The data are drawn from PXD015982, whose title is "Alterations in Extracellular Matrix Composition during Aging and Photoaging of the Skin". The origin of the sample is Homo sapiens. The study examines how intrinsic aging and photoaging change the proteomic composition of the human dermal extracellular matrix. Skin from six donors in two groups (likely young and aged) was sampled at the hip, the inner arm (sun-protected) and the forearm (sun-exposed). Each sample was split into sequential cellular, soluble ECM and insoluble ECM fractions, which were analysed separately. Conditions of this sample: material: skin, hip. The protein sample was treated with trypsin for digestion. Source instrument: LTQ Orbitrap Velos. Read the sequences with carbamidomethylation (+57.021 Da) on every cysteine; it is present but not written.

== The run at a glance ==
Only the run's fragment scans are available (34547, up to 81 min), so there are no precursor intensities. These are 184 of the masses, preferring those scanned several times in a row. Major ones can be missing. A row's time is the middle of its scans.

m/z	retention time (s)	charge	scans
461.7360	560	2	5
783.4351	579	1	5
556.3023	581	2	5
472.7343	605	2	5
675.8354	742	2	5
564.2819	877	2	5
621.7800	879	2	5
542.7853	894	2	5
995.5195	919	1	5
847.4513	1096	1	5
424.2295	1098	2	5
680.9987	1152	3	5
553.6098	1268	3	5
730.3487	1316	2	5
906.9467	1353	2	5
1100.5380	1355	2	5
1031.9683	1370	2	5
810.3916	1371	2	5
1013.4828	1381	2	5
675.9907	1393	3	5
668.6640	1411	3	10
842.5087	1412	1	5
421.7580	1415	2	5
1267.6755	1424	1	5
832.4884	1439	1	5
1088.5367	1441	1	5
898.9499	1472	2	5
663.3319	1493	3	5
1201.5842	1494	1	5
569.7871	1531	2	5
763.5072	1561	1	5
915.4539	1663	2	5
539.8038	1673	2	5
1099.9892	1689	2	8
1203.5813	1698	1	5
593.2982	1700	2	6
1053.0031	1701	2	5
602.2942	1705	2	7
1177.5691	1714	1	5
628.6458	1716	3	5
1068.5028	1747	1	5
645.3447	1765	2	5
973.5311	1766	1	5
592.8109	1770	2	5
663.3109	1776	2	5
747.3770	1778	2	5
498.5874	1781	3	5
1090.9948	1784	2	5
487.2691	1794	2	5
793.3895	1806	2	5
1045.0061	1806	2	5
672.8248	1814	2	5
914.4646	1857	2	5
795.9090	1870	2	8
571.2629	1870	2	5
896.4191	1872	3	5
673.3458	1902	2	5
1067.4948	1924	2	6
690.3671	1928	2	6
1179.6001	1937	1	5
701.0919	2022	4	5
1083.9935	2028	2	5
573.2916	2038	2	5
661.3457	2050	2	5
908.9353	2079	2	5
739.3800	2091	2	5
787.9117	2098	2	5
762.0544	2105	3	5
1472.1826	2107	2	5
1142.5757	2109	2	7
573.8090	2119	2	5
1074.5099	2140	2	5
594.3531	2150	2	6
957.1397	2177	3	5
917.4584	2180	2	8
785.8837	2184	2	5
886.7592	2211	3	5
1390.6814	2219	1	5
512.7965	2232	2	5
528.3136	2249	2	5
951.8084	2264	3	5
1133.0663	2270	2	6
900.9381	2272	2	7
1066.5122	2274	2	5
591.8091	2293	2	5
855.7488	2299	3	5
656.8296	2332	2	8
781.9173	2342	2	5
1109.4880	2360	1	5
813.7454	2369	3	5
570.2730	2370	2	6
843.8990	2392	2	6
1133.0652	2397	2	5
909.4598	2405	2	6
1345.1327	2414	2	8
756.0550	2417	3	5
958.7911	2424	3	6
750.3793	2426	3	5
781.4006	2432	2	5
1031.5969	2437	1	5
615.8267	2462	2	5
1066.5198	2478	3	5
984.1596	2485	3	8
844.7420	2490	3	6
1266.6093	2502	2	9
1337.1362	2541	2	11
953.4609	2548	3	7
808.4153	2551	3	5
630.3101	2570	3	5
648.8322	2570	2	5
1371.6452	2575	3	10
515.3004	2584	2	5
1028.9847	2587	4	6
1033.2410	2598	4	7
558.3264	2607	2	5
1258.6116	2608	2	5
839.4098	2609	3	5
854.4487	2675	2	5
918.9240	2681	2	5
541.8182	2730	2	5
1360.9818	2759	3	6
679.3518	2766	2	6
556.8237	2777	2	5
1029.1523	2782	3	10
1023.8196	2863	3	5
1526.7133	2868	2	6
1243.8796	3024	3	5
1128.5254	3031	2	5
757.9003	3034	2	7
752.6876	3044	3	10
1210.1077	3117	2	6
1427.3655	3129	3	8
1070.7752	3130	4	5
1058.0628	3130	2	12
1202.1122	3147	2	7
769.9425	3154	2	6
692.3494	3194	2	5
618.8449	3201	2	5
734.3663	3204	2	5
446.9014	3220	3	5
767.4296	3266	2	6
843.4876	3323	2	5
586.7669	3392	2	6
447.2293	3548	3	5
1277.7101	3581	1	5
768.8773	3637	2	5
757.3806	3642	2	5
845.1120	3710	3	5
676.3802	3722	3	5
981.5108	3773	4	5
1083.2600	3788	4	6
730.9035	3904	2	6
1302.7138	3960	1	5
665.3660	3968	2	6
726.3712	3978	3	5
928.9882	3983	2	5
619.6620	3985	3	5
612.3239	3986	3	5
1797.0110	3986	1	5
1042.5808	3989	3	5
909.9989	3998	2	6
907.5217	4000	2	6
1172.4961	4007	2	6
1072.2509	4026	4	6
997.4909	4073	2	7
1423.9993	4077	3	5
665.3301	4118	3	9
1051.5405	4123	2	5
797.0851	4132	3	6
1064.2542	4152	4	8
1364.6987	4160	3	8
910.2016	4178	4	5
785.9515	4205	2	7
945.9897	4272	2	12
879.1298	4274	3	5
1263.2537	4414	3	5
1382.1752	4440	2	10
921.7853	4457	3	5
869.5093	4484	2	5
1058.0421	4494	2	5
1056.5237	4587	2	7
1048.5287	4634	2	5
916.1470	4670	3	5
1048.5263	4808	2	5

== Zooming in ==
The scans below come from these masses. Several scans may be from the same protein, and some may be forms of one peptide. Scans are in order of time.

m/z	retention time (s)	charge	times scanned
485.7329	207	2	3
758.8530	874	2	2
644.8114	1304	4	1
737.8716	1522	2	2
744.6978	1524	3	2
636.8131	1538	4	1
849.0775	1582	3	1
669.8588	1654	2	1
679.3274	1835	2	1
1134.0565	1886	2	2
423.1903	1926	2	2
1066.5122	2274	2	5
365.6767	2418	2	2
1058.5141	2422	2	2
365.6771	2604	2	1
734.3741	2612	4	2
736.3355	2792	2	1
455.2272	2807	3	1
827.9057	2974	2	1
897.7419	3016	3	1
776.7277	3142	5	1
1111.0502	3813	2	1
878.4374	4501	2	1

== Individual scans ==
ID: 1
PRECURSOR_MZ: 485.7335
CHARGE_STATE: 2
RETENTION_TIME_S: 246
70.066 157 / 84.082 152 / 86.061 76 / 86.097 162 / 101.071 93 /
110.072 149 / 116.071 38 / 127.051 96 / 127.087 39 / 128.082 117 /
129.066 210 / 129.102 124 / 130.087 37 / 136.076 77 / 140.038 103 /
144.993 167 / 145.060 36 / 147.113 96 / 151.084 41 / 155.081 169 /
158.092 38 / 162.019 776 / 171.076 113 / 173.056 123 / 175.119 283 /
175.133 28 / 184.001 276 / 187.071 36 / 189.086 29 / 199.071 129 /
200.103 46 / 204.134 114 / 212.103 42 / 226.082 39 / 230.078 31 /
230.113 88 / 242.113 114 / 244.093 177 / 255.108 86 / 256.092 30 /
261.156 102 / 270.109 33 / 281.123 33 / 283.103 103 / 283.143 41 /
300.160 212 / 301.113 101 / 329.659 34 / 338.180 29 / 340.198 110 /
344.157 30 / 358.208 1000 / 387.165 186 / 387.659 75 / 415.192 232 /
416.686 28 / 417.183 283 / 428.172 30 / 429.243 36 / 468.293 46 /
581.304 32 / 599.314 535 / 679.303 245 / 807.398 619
Top candidate: GDAGAP(+15.99)GAPGGK
Match probability: 75%
Protein: Collagen alpha-1(III) chain (COL3A1, P02461), if the peptide is right
Marked peaks: [(147.113, "y1"), (204.134, "y2"), (261.156, "y3"), (358.208, "y4"), (429.243, "y5"), (599.314, "y7"), (300.160, "y7++"), (173.056, "b2"), (244.093, "b3"), (301.113, "b4"), (129.102, "y1-H2O"), (130.087, "y1-NH3"), (340.198, "y4-H2O"), (226.082, "b3-H2O"), (283.103, "b4-H2O"), (145.060, "a2"), (200.103, "internal AGA"), (212.103, "internal PGG"), (242.113, "internal GAP(+15.99)"), (70.066, "immonium P"), (84.082, "immonium K-NH3")]

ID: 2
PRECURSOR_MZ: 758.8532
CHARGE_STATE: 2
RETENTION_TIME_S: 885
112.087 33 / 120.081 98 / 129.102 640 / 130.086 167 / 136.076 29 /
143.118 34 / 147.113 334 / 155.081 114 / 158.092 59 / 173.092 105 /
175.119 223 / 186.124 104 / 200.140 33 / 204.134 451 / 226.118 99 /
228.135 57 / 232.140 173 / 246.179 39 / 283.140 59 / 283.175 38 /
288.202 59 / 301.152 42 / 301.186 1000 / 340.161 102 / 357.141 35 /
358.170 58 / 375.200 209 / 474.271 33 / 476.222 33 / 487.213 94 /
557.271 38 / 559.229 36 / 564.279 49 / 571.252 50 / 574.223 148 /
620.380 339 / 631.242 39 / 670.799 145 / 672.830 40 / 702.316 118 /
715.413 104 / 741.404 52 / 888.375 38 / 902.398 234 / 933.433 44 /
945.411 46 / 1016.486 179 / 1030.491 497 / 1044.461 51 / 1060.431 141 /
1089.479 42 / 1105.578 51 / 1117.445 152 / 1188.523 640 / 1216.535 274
Top candidate: GDKGEPGGPGADGVPGK plus a sodium ion in place of a proton (+21.982 Da), site not determined
Match probability: 90%
Protein: Collagen alpha-1(III) chain (COL3A1, P02461)
Marked peaks: [(147.113, "y1"), (204.134, "y2"), (301.186, "y3"), (933.433, "y11"), (1030.491, "y12"), (672.830, "y15++"), (301.152, "b3"), (358.170, "b4"), (487.213, "b5"), (1060.431, "b12"), (1117.445, "b13"), (559.229, "b13++"), (129.102, "y1-H2O"), (130.086, "y1-NH3"), (186.124, "y2-H2O"), (283.175, "y3-H2O"), (283.140, "b3-H2O"), (340.161, "b4-H2O"), (155.081, "internal PG"), (226.118, "internal PGA")]

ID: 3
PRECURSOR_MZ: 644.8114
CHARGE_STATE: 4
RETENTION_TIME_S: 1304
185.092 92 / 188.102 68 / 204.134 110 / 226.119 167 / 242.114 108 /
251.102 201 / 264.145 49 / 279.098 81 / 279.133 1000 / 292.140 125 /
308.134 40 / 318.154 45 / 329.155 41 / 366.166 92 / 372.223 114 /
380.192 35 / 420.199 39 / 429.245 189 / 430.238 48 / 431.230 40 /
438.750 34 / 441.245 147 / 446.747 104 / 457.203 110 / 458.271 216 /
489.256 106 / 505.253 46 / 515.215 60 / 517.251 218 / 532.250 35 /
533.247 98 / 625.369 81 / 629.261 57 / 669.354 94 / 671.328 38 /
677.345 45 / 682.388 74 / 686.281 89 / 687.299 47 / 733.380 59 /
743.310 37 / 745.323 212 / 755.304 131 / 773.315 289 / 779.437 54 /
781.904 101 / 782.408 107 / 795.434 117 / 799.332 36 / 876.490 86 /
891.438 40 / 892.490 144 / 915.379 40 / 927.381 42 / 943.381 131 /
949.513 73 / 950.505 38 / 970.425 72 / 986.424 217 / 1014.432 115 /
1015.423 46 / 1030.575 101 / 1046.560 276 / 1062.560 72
Top candidate: GDRGENGSP(+15.99)GAPGAPGHPGPP(+15.99)GPVGPAGK
Match probability: 65%
Protein: Collagen alpha-1(III) chain (COL3A1, P02461), if the peptide is right
Marked peaks: [(204.134, "y2"), (372.223, "y4"), (429.245, "y5"), (625.369, "y7"), (682.388, "y8"), (795.434, "y9"), (892.490, "y10"), (446.747, "y10++"), (949.513, "y11"), (1046.560, "y12"), (669.354, "y15++"), (733.380, "y17++"), (489.256, "y17+++"), (781.904, "y18++"), (329.155, "b3"), (515.215, "b5"), (629.261, "b6"), (686.281, "b7"), (773.315, "b8"), (943.381, "b10"), (1014.432, "b11"), (755.304, "b8-H2O"), (745.323, "a8"), (986.424, "a11"), (226.119, "internal GAP"), (242.114, "internal P(+15.99)GA"), (292.140, "internal PGH"), (380.192, "internal PGAPG"), (517.251, "internal PGAPGH"), (782.408, "y18++ 13C")]

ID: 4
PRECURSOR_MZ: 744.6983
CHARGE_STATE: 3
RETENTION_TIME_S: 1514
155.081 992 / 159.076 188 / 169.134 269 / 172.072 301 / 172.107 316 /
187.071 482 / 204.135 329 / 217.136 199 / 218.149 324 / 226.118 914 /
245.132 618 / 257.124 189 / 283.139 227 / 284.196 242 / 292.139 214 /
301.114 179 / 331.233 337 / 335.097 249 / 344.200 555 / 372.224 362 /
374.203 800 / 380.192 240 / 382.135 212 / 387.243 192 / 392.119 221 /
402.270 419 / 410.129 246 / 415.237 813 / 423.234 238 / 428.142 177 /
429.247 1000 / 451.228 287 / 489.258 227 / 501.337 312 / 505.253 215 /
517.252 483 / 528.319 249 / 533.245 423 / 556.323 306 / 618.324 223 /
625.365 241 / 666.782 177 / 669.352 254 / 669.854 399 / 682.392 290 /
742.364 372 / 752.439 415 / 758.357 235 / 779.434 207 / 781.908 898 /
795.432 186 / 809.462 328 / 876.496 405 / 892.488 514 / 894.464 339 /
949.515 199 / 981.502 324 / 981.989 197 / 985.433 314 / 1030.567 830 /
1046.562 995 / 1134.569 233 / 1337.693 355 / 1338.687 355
Top candidate: GENGSPGAPGAPGHPGPP(+15.99)GPVGPAGK
Match probability: 60%
Other candidates: GENGSPGAPGAP(+15.99)GHPGPPGPVGPAGK 5%; GENGSPGAPGAPGHP(+15.99)GPPGPVGPAGK 5%
The peaks do not settle the modification site.
Protein: Collagen alpha-1(III) chain (COL3A1, P02461), if the peptide is right
Marked peaks under the best match: [(204.135, "y2"), (372.224, "y4"), (429.247, "y5"), (528.319, "y6"), (625.365, "y7"), (682.392, "y8"), (795.432, "y9"), (892.488, "y10"), (949.515, "y11"), (1046.562, "y12"), (1337.693, "y15"), (669.352, "y15++"), (781.908, "y18++"), (894.464, "y21++"), (187.071, "b2"), (301.114, "b3"), (428.142, "b5-NH3"), (159.076, "a2"), (226.118, "internal PGA"), (283.139, "internal GAPG"), (292.139, "internal PGH"), (380.192, "internal PGAPG"), (451.228, "internal PGAPGA"), (517.252, "internal PGAPGH"), (669.854, "y15++ 13C"), (1338.687, "y15 13C")]

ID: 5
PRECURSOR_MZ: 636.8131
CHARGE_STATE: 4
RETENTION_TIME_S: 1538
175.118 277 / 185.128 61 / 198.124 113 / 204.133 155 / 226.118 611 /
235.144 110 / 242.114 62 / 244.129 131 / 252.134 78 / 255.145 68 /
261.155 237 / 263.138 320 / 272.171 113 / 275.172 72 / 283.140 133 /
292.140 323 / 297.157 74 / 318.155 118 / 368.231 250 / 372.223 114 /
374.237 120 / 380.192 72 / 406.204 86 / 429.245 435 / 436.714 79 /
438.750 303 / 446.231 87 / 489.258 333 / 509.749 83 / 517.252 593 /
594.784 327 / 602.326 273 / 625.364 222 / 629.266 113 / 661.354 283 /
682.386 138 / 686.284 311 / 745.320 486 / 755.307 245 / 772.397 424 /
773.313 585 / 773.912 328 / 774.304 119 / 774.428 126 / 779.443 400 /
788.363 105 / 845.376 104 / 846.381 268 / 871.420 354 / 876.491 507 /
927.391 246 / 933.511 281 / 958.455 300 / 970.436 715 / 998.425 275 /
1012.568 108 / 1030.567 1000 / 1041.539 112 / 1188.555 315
Top candidate: GDRGENGSPGAPGAPGHPGPPGPVGPAGK
Match probability: 99%
Protein: Collagen alpha-1(III) chain (COL3A1, P02461)
Marked peaks: [(204.133, "y2"), (275.172, "y3"), (372.223, "y4"), (429.245, "y5"), (625.364, "y7"), (682.386, "y8"), (779.443, "y9"), (876.491, "y10"), (438.750, "y10++"), (933.511, "y11"), (1030.567, "y12"), (661.354, "y15++"), (773.912, "y18++"), (629.266, "b6"), (686.284, "b7"), (773.313, "b8"), (927.391, "b10"), (998.425, "b11"), (755.307, "b8-H2O"), (745.320, "a8"), (970.436, "a11"), (226.118, "internal PGA"), (242.114, "internal GSP"), (252.134, "internal PGP"), (283.140, "internal GAPG"), (292.140, "internal PGH"), (297.157, "internal APGA"), (380.192, "internal PGAPG"), (406.204, "internal PGPPG"), (517.252, "internal PGAPGH")]

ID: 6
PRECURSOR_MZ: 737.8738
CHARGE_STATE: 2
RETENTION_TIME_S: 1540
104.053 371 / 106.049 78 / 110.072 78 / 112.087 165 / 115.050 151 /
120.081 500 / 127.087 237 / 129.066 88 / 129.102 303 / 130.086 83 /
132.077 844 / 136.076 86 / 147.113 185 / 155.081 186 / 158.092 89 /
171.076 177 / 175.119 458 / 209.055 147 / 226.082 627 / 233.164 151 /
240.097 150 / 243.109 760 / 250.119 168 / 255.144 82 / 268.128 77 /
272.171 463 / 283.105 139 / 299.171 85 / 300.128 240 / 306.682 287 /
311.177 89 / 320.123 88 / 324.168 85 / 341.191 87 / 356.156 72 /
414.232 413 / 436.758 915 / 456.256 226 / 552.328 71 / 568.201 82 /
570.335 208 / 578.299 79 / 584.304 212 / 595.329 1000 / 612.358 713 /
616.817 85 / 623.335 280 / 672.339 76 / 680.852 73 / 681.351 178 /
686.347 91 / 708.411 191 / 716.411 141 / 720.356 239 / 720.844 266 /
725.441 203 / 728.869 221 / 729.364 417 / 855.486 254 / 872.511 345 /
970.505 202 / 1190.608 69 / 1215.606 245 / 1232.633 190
Top candidate: NQGTSDFLPSRPR
Match probability: 99%
Protein: Protein-lysine 6-oxidase (LOX, P28300)
Marked peaks: [(175.119, "y1"), (272.171, "y2"), (612.358, "y5"), (725.441, "y6"), (872.511, "y7"), (436.758, "y7++"), (1232.633, "y11"), (616.817, "y11++"), (680.852, "y12++"), (243.109, "b2"), (300.128, "b3"), (158.092, "y1-NH3"), (255.144, "y2-NH3"), (595.329, "y5-NH3"), (708.411, "y6-NH3"), (855.486, "y7-NH3"), (970.505, "y8-NH3"), (1215.606, "y11-NH3"), (672.339, "y12-NH3++"), (226.082, "b2-NH3"), (283.105, "b3-NH3"), (728.869, "precursor-H2O++"), (729.364, "precursor-NH3++"), (341.191, "internal PSR"), (112.087, "immonium R-NH3"), (120.081, "immonium F")]

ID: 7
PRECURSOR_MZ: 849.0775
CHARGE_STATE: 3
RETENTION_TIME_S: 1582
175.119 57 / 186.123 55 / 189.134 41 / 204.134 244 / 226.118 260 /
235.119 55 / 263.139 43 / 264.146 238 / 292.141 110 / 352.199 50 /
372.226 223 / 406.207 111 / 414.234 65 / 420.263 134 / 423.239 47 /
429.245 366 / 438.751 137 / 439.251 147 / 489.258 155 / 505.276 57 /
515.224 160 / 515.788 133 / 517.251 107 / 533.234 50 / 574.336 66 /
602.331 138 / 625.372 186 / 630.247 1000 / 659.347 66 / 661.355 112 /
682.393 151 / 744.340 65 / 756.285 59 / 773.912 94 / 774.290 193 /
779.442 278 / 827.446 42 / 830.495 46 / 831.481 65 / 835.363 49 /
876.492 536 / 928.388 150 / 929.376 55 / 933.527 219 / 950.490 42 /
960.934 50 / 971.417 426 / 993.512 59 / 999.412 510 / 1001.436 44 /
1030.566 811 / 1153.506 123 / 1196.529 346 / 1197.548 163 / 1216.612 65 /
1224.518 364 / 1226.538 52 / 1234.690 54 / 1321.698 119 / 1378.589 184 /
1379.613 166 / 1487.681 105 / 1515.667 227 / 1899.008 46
Relative to scan 5, the neutral mass is about 0.99 Da heavier. The peaks in common include scan 5's y8, y9, y10, y10++, y11, y12, y15++ and y18++. Shifted by that mass: scan 5's b6 to 630.247, b8 to 774.290, b10 to 928.388, b11 to 999.412.
Top candidate: GDRGEN(+0.98)GSPGAPGAPGHPGPPGPVGPAGK
Match probability: 98%
Protein: Collagen alpha-1(III) chain (COL3A1, P02461)
Marked peaks: [(204.134, "y2"), (372.226, "y4"), (429.245, "y5"), (625.372, "y7"), (682.393, "y8"), (779.442, "y9"), (876.492, "y10"), (438.751, "y10++"), (933.527, "y11"), (1030.566, "y12"), (515.788, "y12++"), (1321.698, "y15"), (661.355, "y15++"), (773.912, "y18++"), (515.224, "b5"), (630.247, "b6"), (774.290, "b8"), (928.388, "b10"), (999.412, "b11"), (1153.506, "b13"), (1224.518, "b14"), (1378.589, "b16"), (1515.667, "b17"), (835.363, "b19++"), (960.934, "b22++"), (186.123, "y2-H2O"), (756.285, "b8-H2O"), (971.417, "a11"), (1196.529, "a14"), (226.118, "internal PGA"), (235.119, "internal HP"), (292.141, "internal PGH"), (406.207, "internal PGPPG"), (505.276, "internal PPGPVG"), (517.251, "internal PGAPGH"), (439.251, "y10++ 13C")]

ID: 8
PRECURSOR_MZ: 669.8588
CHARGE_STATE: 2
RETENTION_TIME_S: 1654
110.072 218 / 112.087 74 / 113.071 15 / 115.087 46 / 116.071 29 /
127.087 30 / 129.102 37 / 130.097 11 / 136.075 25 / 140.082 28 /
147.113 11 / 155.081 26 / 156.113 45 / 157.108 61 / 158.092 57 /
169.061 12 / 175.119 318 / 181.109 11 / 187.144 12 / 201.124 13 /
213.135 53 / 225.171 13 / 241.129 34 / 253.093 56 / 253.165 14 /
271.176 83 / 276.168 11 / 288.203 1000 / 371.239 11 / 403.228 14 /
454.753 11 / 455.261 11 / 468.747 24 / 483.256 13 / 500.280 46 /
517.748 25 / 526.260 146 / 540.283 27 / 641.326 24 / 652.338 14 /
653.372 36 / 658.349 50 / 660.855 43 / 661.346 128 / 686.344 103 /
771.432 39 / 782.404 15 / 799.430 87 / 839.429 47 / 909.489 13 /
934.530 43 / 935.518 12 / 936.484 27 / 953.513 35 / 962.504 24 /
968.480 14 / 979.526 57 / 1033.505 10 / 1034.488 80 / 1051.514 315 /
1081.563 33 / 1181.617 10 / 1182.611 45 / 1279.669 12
Top candidate: RTLEGELHDLR
Match probability: 99%
Protein: Prelamin-A/C (LMNA, P02545)
Marked peaks: [(175.119, "y1"), (288.203, "y2"), (403.228, "y3"), (540.283, "y4"), (653.372, "y5"), (782.404, "y6"), (839.429, "y7"), (968.480, "y8"), (1081.563, "y9"), (1182.611, "y10"), (371.239, "b3"), (500.280, "b4"), (686.344, "b6"), (799.430, "b7"), (936.484, "b8"), (468.747, "b8++"), (1051.514, "b9"), (526.260, "b9++"), (157.108, "y1-H2O"), (158.092, "y1-NH3"), (271.176, "y2-NH3"), (241.129, "b2-NH3"), (483.256, "b4-NH3"), (1033.505, "b9-H2O"), (1034.488, "b9-NH3"), (517.748, "b9-NH3++"), (658.349, "a6"), (771.432, "a7"), (660.855, "precursor-H2O++"), (661.346, "precursor-NH3++"), (253.093, "internal HD"), (110.072, "immonium H"), (112.087, "immonium R-NH3")]

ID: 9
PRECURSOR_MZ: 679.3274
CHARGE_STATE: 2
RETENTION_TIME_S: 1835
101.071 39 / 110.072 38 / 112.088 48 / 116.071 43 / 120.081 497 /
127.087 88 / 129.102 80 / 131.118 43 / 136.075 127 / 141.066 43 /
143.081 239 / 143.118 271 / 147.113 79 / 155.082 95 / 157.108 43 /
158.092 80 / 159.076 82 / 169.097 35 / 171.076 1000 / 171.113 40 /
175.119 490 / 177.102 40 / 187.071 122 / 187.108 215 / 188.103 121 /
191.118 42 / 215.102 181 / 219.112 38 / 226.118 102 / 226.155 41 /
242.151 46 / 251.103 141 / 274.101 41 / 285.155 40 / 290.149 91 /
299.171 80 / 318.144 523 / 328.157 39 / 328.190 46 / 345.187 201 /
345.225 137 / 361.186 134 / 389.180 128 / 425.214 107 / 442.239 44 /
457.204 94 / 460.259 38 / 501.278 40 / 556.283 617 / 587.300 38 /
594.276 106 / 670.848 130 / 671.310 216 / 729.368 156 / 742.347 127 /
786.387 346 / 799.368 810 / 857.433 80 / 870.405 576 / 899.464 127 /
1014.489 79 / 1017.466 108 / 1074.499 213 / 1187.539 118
Top candidate: GIP(+15.99)GFAGADGGP(+15.99)GPR
Match probability: 50%
Other candidates: GIP(+15.99)GFAGADGGPGP(+15.99)R 25%
The peaks do not settle the modification site.
Protein: Collagen alpha-2(IV) chain (COL4A2, P08572), if the peptide is right
Marked peaks under the best match: [(175.119, "y1"), (442.239, "y4"), (556.283, "y6"), (671.310, "y7"), (742.347, "y8"), (799.368, "y9"), (870.405, "y10"), (1017.466, "y11"), (1074.499, "y12"), (1187.539, "y13"), (594.276, "y13++"), (171.113, "b2"), (157.108, "y1-H2O"), (158.092, "y1-NH3"), (425.214, "y4-NH3"), (143.118, "a2"), (127.087, "internal GP-CO"), (143.081, "internal P(+15.99)G-CO"), (155.082, "internal GP"), (159.076, "internal AD-CO"), (171.076, "internal P(+15.99)G"), (187.071, "internal AD"), (191.118, "internal FA-CO"), (219.112, "internal FA"), (318.144, "internal P(+15.99)GF"), (389.180, "internal P(+15.99)GFA"), (112.088, "immonium R-NH3"), (120.081, "immonium F")]

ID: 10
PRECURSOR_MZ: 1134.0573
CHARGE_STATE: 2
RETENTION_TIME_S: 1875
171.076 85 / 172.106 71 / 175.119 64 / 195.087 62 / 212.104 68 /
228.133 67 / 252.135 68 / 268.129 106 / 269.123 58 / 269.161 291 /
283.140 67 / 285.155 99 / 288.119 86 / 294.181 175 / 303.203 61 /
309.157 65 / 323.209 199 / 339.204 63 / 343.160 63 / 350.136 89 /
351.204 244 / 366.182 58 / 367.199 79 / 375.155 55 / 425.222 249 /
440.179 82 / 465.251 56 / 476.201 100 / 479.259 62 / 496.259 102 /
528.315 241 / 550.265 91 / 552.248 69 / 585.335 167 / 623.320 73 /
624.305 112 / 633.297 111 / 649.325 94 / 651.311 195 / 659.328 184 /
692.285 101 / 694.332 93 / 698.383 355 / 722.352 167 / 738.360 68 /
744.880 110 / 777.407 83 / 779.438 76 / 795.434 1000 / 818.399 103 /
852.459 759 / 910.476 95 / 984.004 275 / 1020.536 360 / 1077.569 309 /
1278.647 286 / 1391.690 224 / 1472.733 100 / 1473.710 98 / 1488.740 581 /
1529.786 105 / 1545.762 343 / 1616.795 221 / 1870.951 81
Top candidate: GEGGPPGVAGPP(+15.99)GGSGPAGPP(+15.99)GPQGVK
Match probability: 90%
Protein: Collagen alpha-1(III) chain (COL3A1, P02461)
Marked peaks: [(303.203, "y3"), (528.315, "y5"), (585.335, "y6"), (698.383, "y7"), (795.434, "y8"), (852.459, "y9"), (1020.536, "y11"), (1077.569, "y12"), (1278.647, "y15"), (1391.690, "y16"), (1488.740, "y17"), (744.880, "y17++"), (1545.762, "y18"), (1616.795, "y19"), (984.004, "y23++"), (552.248, "b7"), (651.311, "b8"), (722.352, "b9"), (633.297, "b8-H2O"), (171.076, "internal P(+15.99)G"), (212.104, "internal GGP"), (228.133, "internal GVA"), (252.135, "internal GPP"), (268.129, "internal GPP(+15.99)"), (283.140, "internal GPQ"), (285.155, "internal QGV"), (309.157, "internal GGPP"), (351.204, "internal PPGV"), (479.259, "internal PPGVAG"), (550.265, "internal PP(+15.99)GPQG")]

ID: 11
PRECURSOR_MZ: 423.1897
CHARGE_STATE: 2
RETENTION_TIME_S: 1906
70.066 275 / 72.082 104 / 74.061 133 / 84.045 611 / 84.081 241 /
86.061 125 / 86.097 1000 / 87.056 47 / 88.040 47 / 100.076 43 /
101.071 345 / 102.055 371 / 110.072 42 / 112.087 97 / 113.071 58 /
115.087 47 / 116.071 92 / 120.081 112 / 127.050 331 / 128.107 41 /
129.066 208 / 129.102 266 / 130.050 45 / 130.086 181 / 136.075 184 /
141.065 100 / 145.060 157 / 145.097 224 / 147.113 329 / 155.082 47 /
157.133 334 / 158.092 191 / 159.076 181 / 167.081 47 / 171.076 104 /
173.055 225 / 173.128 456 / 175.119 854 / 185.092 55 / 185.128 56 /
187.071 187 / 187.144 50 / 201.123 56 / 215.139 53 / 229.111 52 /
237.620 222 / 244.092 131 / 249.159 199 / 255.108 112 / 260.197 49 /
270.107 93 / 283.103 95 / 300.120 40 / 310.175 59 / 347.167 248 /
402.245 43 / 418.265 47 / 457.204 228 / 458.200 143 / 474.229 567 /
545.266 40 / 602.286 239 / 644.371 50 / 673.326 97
Top candidate: GDAGAP(+15.99)GER
Match probability: 70%
Protein: Collagen alpha-1(III) chain (COL3A1, P02461), if the peptide is right
Marked peaks: [(175.119, "y1"), (474.229, "y4"), (237.620, "y4++"), (545.266, "y5"), (602.286, "y6"), (673.326, "y7"), (173.055, "b2"), (244.092, "b3"), (158.092, "y1-NH3"), (457.204, "y4-NH3"), (283.103, "b4-H2O"), (145.060, "a2"), (300.120, "internal P(+15.99)GE"), (70.066, "immonium P"), (84.045, "immonium E-H2O"), (88.040, "immonium D"), (102.055, "immonium E"), (112.087, "immonium R-NH3")]

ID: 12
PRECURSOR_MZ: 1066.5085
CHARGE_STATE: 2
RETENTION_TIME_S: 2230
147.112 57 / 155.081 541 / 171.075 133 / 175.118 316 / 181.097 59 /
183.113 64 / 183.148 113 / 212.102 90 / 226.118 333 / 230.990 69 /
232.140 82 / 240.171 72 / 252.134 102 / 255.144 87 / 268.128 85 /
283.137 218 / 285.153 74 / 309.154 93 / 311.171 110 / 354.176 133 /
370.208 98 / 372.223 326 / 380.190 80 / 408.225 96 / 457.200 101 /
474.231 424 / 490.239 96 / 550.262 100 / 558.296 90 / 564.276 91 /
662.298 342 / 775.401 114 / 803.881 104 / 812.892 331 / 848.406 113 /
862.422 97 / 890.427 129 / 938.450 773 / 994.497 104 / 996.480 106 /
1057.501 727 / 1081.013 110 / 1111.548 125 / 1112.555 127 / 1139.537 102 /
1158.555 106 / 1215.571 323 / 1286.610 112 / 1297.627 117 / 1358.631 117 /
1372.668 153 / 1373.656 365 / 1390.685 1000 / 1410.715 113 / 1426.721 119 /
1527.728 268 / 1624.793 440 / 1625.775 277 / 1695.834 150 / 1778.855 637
Top candidate: GAAGPPGPP(+15.99)GAAGTPGLQGMP(+15.99)GER
Match probability: 35%
Protein: Collagen alpha-1(III) chain (COL3A1, P02461), if the peptide is right
Marked peaks: [(175.118, "y1"), (474.231, "y4"), (662.298, "y6"), (1057.501, "y10"), (1158.555, "y11"), (1215.571, "y12"), (1286.610, "y13"), (1624.793, "y17"), (812.892, "y17++"), (1778.855, "y19"), (938.450, "y20++"), (354.176, "b5"), (1527.728, "b19"), (457.200, "y4-NH3"), (803.881, "y17-H2O++"), (490.239, "b7-H2O"), (155.081, "internal GP"), (171.075, "internal P(+15.99)G"), (226.118, "internal AGP"), (252.134, "internal GPP"), (268.128, "internal GPP(+15.99)"), (309.154, "internal GPPG")]

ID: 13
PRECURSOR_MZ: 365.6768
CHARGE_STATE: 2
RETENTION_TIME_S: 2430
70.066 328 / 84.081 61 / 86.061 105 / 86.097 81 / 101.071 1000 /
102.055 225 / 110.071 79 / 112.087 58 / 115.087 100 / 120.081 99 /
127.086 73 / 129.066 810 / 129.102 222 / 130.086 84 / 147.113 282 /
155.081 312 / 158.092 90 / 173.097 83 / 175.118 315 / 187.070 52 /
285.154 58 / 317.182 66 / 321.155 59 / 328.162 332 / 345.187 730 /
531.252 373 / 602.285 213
Top candidate: GAAGEP(+15.99)GR
Match probability: 75%
Protein: Collagen alpha-1(III) chain (COL3A1, P02461), if the peptide is right
Marked peaks: [(175.118, "y1"), (345.187, "y3"), (531.252, "y5"), (602.285, "y6"), (129.066, "b2"), (158.092, "y1-NH3"), (328.162, "y3-NH3"), (101.071, "a2"), (187.070, "internal GE"), (70.066, "immonium P"), (102.055, "immonium E"), (112.087, "immonium R-NH3")]

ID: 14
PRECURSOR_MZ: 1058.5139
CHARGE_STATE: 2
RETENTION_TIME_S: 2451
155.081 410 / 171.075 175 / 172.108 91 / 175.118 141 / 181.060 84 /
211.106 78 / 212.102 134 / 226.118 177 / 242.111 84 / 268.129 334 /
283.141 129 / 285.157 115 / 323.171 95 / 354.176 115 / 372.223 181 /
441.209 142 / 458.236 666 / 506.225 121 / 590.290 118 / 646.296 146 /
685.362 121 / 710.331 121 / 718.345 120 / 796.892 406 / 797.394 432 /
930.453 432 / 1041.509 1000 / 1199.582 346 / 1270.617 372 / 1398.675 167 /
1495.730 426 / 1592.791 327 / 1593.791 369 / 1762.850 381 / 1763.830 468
Top candidate: GAAGPP(+15.99)GPPGAAGTPGLQGMPGER
Match probability: 40%
Protein: Collagen alpha-1(III) chain (COL3A1, P02461), if the peptide is right
Marked peaks: [(175.118, "y1"), (458.236, "y4"), (646.296, "y6"), (1041.509, "y10"), (1199.582, "y12"), (1270.617, "y13"), (1398.675, "y15"), (1495.730, "y16"), (1592.791, "y17"), (796.892, "y17++"), (1762.850, "y19"), (930.453, "y20++"), (354.176, "b5"), (718.345, "b9"), (441.209, "y4-NH3"), (172.108, "a3"), (155.081, "internal GP"), (171.075, "internal P(+15.99)G"), (211.106, "internal PP(+15.99)"), (226.118, "internal AGP"), (268.129, "internal GPP(+15.99)"), (323.171, "internal PPGA"), (797.394, "y17++ 13C"), (1593.791, "y17 13C")]

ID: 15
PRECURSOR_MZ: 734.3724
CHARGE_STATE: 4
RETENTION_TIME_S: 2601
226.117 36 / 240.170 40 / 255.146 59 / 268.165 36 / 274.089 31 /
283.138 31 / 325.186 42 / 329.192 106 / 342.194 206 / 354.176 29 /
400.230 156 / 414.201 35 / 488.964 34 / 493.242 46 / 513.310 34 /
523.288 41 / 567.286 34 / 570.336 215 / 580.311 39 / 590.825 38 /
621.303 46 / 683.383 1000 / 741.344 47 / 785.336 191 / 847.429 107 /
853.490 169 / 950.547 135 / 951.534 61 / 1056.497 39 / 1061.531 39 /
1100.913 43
Top candidate: GPTGPIGPP(+15.99)GPAGQP(+15.99)GDKGEGGAPGLP(+15.99)GIAGPR
Match probability: 35%
Protein: Collagen alpha-1(III) chain (COL3A1, P02461), if the peptide is right
Marked peaks: [(329.192, "y3"), (400.230, "y4"), (513.310, "y5"), (570.336, "y6"), (683.383, "y7"), (342.194, "y7++"), (853.490, "y9"), (950.547, "y10"), (523.288, "b6"), (580.311, "b7"), (847.429, "b10"), (255.146, "y2-NH3"), (226.117, "internal GPA"), (268.165, "internal GPI"), (283.138, "internal GPAG"), (325.186, "internal GPIG"), (354.176, "internal PAGQ"), (414.201, "internal P(+15.99)GDK"), (493.242, "internal PP(+15.99)GPAG")]

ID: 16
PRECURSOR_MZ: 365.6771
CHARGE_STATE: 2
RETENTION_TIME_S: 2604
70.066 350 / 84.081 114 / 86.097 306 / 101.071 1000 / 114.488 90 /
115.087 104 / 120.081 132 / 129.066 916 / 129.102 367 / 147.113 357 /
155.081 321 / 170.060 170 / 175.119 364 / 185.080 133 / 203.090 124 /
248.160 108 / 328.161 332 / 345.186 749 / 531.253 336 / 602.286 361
Top candidate: GAAGEP(+15.99)GR
Match probability: 75%
Protein: Collagen alpha-1(III) chain (COL3A1, P02461), if the peptide is right
Marked peaks: [(175.119, "y1"), (345.186, "y3"), (531.253, "y5"), (602.286, "y6"), (129.066, "b2"), (328.161, "y3-NH3"), (101.071, "a2"), (70.066, "immonium P")]

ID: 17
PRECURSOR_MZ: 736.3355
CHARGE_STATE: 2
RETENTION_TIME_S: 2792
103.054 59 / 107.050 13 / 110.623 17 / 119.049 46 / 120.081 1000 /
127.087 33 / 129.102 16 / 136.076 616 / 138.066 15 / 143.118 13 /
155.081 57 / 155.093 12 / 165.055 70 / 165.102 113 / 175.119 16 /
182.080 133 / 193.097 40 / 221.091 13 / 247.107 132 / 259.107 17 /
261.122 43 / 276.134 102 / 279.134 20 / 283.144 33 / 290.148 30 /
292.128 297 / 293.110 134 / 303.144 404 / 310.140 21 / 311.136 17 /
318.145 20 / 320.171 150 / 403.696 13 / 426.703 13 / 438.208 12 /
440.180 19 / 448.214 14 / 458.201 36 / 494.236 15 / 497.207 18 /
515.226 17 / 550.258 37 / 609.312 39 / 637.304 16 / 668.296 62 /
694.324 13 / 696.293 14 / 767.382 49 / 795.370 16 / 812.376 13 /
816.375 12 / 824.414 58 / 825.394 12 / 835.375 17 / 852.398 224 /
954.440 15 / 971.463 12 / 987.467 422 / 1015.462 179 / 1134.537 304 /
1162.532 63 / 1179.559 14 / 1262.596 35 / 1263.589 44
Top candidate: YRPGYGTGYFQY
Match probability: 99%
Protein: Protein-lysine 6-oxidase (LOX, P28300)
Marked peaks: [(182.080, "y1"), (310.140, "y2"), (320.171, "b2"), (637.304, "b5"), (694.324, "b6"), (795.370, "b7"), (852.398, "b8"), (426.703, "b8++"), (1015.462, "b9"), (1162.532, "b10"), (292.128, "y2-H2O"), (293.110, "y2-NH3"), (440.180, "y3-NH3"), (303.144, "b2-NH3"), (609.312, "a5"), (767.382, "a7"), (987.467, "a9"), (1134.537, "a10"), (127.087, "internal PG-CO"), (155.081, "internal PG"), (193.097, "internal GY-CO"), (221.091, "internal GY"), (276.134, "internal FQ"), (283.144, "internal YF-CO"), (311.136, "internal YF"), (318.145, "internal PGY"), (120.081, "immonium F"), (136.076, "immonium Y")]

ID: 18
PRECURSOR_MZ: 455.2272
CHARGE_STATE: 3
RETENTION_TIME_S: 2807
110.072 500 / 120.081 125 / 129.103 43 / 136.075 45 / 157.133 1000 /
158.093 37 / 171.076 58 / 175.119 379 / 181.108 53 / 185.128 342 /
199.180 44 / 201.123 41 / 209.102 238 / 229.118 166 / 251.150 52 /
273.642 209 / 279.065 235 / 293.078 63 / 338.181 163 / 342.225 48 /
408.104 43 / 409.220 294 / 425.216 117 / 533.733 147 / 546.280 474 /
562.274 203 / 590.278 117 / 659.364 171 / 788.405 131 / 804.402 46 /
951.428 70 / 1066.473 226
Top candidate: LALDM(+31.99)EIHAYR
Match probability: 90%
Protein: Prelamin-A/C (LMNA, P02545)
Marked peaks: [(175.119, "y1"), (338.181, "y2"), (409.220, "y3"), (546.280, "y4"), (273.642, "y4++"), (659.364, "y5"), (788.405, "y6"), (951.428, "y7"), (1066.473, "y8"), (533.733, "y8++"), (590.278, "y9++"), (185.128, "b2"), (158.093, "y1-NH3"), (157.133, "a2"), (181.108, "internal HA-CO"), (201.123, "internal LD-CO"), (209.102, "internal HA"), (229.118, "internal LD"), (251.150, "internal IH"), (279.065, "internal DM(+31.99)"), (293.078, "internal M(+31.99)E"), (408.104, "internal DM(+31.99)E"), (110.072, "immonium H"), (136.075, "immonium Y")]

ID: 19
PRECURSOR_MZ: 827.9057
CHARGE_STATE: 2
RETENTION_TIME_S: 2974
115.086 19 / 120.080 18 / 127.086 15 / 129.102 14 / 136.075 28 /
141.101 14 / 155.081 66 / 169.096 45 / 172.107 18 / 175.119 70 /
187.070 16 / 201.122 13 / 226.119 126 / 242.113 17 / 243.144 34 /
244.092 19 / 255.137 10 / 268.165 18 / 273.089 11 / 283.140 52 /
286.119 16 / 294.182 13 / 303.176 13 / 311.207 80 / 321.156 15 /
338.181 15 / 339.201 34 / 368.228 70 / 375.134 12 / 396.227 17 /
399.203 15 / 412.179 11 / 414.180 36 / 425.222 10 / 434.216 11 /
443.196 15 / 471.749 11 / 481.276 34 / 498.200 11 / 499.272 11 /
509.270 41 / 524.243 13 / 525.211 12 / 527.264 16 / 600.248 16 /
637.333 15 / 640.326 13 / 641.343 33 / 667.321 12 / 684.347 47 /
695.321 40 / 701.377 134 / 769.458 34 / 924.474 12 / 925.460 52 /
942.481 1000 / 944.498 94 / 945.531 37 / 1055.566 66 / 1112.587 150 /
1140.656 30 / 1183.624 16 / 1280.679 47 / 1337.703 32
Top candidate: GEMGPAGIP(+15.99)GAPGLMGAR
Match probability: 98%
Protein: Collagen alpha-1(III) chain (COL3A1, P02461)
Marked peaks: [(175.119, "y1"), (303.176, "y3"), (434.216, "y4"), (701.377, "y7"), (942.481, "y10"), (471.749, "y10++"), (1055.566, "y11"), (1112.587, "y12"), (1183.624, "y13"), (1280.679, "y14"), (1337.703, "y15"), (187.070, "b2"), (375.134, "b4"), (600.248, "b7"), (684.347, "y7-NH3"), (925.460, "y10-NH3"), (525.211, "b6-H2O"), (695.321, "b8-H2O"), (127.086, "internal GP-CO"), (141.101, "internal PA-CO"), (155.081, "internal GP"), (169.096, "internal PA"), (226.119, "internal GPA"), (242.113, "internal P(+15.99)GA"), (268.165, "internal PGL"), (283.140, "internal GPAG"), (339.201, "internal PAGI"), (399.203, "internal PGLM"), (509.270, "internal PAGIP(+15.99)G"), (527.264, "internal PGLMGA")]

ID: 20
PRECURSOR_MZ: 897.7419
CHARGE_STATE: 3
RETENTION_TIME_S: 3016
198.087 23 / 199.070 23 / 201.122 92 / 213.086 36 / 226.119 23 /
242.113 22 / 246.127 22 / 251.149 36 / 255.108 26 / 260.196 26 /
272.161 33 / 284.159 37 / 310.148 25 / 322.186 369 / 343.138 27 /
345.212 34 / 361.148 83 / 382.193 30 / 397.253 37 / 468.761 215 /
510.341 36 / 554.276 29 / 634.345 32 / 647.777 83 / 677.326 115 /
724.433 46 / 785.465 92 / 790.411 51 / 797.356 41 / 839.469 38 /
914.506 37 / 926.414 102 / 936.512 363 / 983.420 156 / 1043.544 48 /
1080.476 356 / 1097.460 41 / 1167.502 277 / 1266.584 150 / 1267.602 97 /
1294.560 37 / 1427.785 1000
Top candidate: LMHTAAGDEGGGQSLVSPGSCLEDFR
Match probability: 90%
Protein: Collagen alpha-2(IV) chain (COL4A2, P08572)
Marked peaks: [(322.186, "y2"), (1080.476, "y9"), (1167.502, "y10"), (1266.584, "y11"), (382.193, "b3"), (554.276, "b5"), (797.356, "b8"), (926.414, "b9"), (983.420, "b10"), (1097.460, "b12"), (1294.560, "b14-H2O"), (647.777, "b14-H2O++"), (242.113, "internal SPG"), (284.159, "internal VSP"), (310.148, "internal HTA")]

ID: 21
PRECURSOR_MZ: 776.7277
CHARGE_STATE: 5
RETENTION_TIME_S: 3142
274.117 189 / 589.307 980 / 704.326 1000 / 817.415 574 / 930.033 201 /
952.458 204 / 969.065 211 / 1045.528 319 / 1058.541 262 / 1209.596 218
Top candidate: YSWEWHSCHQHYHSMDEFSHYDLLDANTQR
Match probability: 60%
Protein: Protein-lysine 6-oxidase (LOX, P28300), if the peptide is right
Marked peaks: [(589.307, "y5"), (704.326, "y6"), (817.415, "y7"), (1045.528, "y9"), (274.117, "internal SW")]

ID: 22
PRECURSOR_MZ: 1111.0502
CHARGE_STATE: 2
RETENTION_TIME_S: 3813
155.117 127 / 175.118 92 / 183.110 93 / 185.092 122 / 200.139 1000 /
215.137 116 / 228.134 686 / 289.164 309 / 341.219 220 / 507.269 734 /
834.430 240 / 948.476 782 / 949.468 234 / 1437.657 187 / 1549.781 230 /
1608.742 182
Top candidate: NIITTELNSATDNPMVFANR
Match probability: 90%
Protein: Histidine ammonia-lyase (HAL, P42357)
Marked peaks: [(175.118, "y1"), (289.164, "y2"), (507.269, "y4"), (834.430, "y7"), (948.476, "y8"), (228.134, "b2"), (341.219, "b3"), (200.139, "a2")]

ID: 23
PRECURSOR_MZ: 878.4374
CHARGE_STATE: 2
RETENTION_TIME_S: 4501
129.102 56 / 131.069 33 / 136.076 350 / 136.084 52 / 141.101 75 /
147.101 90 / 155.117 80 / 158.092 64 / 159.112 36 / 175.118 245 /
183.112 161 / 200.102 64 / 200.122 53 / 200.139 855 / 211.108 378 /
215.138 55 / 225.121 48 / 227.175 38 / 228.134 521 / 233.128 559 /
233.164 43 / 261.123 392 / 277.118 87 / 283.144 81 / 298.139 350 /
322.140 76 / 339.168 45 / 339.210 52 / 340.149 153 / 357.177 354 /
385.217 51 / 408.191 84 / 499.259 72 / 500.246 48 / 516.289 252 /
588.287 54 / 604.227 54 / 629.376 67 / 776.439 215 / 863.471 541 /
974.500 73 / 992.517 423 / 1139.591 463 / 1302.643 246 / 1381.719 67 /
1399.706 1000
Top candidate: NLEPYFESFINNLR
Match probability: 99%
Protein: Keratin, type II cytoskeletal 1 (KRT1, P04264) (or a close relative)
Marked peaks: [(175.118, "y1"), (516.289, "y4"), (629.376, "y5"), (776.439, "y6"), (863.471, "y7"), (992.517, "y8"), (1139.591, "y9"), (1302.643, "y10"), (1399.706, "y11"), (228.134, "b2"), (357.177, "b3"), (158.092, "y1-NH3"), (385.217, "y3-NH3"), (499.259, "y4-NH3"), (974.500, "y8-H2O"), (211.108, "b2-NH3"), (339.168, "b3-H2O"), (340.149, "b3-NH3"), (200.139, "a2"), (233.128, "internal PY-CO"), (261.123, "internal PY"), (277.118, "internal FE"), (408.191, "internal PYF"), (136.076, "immonium Y")]

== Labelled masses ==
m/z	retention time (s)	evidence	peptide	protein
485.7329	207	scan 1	GDAGAP(+15.99)GAPGGK (uncertain)	COL3A1, if the peptide is right
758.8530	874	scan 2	GDKGEPGGPGADGVPGK + a sodium ion in place of a proton (+21.982 Da) (site open)	COL3A1
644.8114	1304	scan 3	GDRGENGSP(+15.99)GAPGAPGHPGPP(+15.99)GPVGPAGK (uncertain)	COL3A1, if the peptide is right
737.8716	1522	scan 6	NQGTSDFLPSRPR	LOX
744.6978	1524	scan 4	GENGSPGAPGAPGHPGPP(+15.99)GPVGPAGK (uncertain)	COL3A1, if the peptide is right
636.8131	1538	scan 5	GDRGENGSPGAPGAPGHPGPPGPVGPAGK	COL3A1
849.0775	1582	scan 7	GDRGEN(+0.98)GSPGAPGAPGHPGPPGPVGPAGK	COL3A1
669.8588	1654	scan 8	RTLEGELHDLR	LMNA
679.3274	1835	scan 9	GIP(+15.99)GFAGADGGP(+15.99)GPR (uncertain)	COL4A2, if the peptide is right
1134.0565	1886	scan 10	GEGGPPGVAGPP(+15.99)GGSGPAGPP(+15.99)GPQGVK	COL3A1
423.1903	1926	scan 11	GDAGAP(+15.99)GER (uncertain)	COL3A1, if the peptide is right
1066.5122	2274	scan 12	GAAGPPGPP(+15.99)GAAGTPGLQGMP(+15.99)GER (only a guess)	COL3A1, if the peptide is right
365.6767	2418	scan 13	GAAGEP(+15.99)GR (uncertain)	COL3A1, if the peptide is right
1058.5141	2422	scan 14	GAAGPP(+15.99)GPPGAAGTPGLQGMPGER (only a guess)	COL3A1, if the peptide is right
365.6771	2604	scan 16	GAAGEP(+15.99)GR (uncertain)	COL3A1, if the peptide is right
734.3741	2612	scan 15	GPTGPIGPP(+15.99)GPAGQP(+15.99)GDKGEGGAPGLP(+15.99)GIAGPR (only a guess)	COL3A1, if the peptide is right
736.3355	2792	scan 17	YRPGYGTGYFQY	LOX
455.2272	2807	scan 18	LALDM(+31.99)EIHAYR	LMNA
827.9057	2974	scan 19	GEMGPAGIP(+15.99)GAPGLMGAR	COL3A1
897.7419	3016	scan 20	LMHTAAGDEGGGQSLVSPGSCLEDFR	COL4A2
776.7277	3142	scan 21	YSWEWHSCHQHYHSMDEFSHYDLLDANTQR (uncertain)	LOX, if the peptide is right
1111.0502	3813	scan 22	NIITTELNSATDNPMVFANR	HAL
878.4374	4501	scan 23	NLEPYFESFINNLR	KRT1 (or a close relative)

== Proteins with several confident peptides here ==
- Scans 2, 5, 7, 10 and 19: 4 peptides of Collagen alpha-1(III) chain (COL3A1, P02461). These scans cover residues 396-413, 741-757, 834-860 and 1032-1060 of its 1466 residues. Scans 1, 3, 4, 11, 12, 13, 14, 15 and 16 may belong here too.
- Scans 6 and 17: 2 peptides of Protein-lysine 6-oxidase (LOX, P28300). These scans cover residues 199-210 and 271-283 of its 417 residues. Scan 21 may belong here too.
- Scans 8 and 18: 2 peptides of Prelamin-A/C (LMNA, P02545). These scans cover residues 156-166 and 367-377 of its 664 residues.